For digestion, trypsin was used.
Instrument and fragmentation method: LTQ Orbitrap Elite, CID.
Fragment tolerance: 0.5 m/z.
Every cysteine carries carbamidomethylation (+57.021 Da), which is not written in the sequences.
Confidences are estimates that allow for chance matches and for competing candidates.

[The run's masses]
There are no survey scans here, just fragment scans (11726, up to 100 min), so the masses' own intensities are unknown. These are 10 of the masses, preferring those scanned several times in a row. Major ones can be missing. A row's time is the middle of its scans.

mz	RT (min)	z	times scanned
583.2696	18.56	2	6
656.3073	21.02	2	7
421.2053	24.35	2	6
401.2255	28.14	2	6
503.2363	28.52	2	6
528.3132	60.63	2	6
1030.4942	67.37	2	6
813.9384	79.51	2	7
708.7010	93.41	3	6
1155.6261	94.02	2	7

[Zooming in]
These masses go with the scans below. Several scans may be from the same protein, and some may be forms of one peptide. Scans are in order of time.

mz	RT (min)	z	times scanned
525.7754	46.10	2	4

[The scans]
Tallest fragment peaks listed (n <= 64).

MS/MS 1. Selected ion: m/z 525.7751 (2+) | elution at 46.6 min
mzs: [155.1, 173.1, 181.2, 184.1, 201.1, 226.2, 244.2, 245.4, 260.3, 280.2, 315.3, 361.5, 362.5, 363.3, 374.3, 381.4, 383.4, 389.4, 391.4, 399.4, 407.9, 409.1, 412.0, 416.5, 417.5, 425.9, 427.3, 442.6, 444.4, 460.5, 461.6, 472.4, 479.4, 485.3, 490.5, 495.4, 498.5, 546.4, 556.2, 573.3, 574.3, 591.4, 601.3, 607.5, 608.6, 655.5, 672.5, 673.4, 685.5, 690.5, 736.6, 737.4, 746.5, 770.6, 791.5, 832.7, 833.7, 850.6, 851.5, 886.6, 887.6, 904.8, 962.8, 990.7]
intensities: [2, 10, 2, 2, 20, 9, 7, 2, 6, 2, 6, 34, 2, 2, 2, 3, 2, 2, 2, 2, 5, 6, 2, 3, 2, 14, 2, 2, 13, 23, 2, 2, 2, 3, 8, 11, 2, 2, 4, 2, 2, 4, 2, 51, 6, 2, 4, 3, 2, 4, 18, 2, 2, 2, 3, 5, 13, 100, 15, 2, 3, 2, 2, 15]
Best candidate: AQDEYALIK [90%]
Peak identities: 260.3 y2; 607.5 y5; 736.6 y6; 851.5 y7; 490.5 y8(2+); 315.3 b3; 791.5 b7; 886.6 b8-H2O; 887.6 b8-NH3; 444.4 y4 or b4; 608.6 y5+i; 737.4 y6+i

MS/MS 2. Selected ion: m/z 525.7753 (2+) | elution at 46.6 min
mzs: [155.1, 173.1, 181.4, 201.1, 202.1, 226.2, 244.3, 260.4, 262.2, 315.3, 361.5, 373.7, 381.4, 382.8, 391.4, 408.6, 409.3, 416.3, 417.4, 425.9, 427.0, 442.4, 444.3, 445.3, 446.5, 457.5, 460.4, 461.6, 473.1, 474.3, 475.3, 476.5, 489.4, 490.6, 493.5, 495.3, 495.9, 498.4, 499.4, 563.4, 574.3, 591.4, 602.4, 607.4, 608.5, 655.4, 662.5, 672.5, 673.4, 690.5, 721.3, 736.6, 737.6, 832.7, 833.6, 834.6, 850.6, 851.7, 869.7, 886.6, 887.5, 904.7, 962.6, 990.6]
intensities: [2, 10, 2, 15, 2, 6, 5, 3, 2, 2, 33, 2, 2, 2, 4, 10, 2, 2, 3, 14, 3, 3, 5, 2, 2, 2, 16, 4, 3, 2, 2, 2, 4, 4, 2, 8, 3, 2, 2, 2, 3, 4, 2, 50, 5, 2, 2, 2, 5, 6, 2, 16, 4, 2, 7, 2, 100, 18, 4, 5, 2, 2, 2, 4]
The same precursor as scan 1 and at about the same time. Recurring here: that scan's b3, y2, y5 and y6.
Best candidate: AQDEYALIK [95%]
Peak identities: 260.4 y2; 607.4 y5; 736.6 y6; 315.3 b3; 904.7 b8; 833.6 y7-H2O; 886.6 b8-H2O; 608.5 y5+i; 737.6 y6+i

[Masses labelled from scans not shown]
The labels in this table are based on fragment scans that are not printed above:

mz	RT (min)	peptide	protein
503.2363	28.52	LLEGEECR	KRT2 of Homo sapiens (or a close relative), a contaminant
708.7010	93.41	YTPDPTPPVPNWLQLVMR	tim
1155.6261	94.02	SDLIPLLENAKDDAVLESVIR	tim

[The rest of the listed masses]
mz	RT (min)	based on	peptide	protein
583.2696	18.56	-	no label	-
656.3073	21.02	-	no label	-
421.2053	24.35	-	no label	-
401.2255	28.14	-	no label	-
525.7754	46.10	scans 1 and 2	AQDEYALIK	-
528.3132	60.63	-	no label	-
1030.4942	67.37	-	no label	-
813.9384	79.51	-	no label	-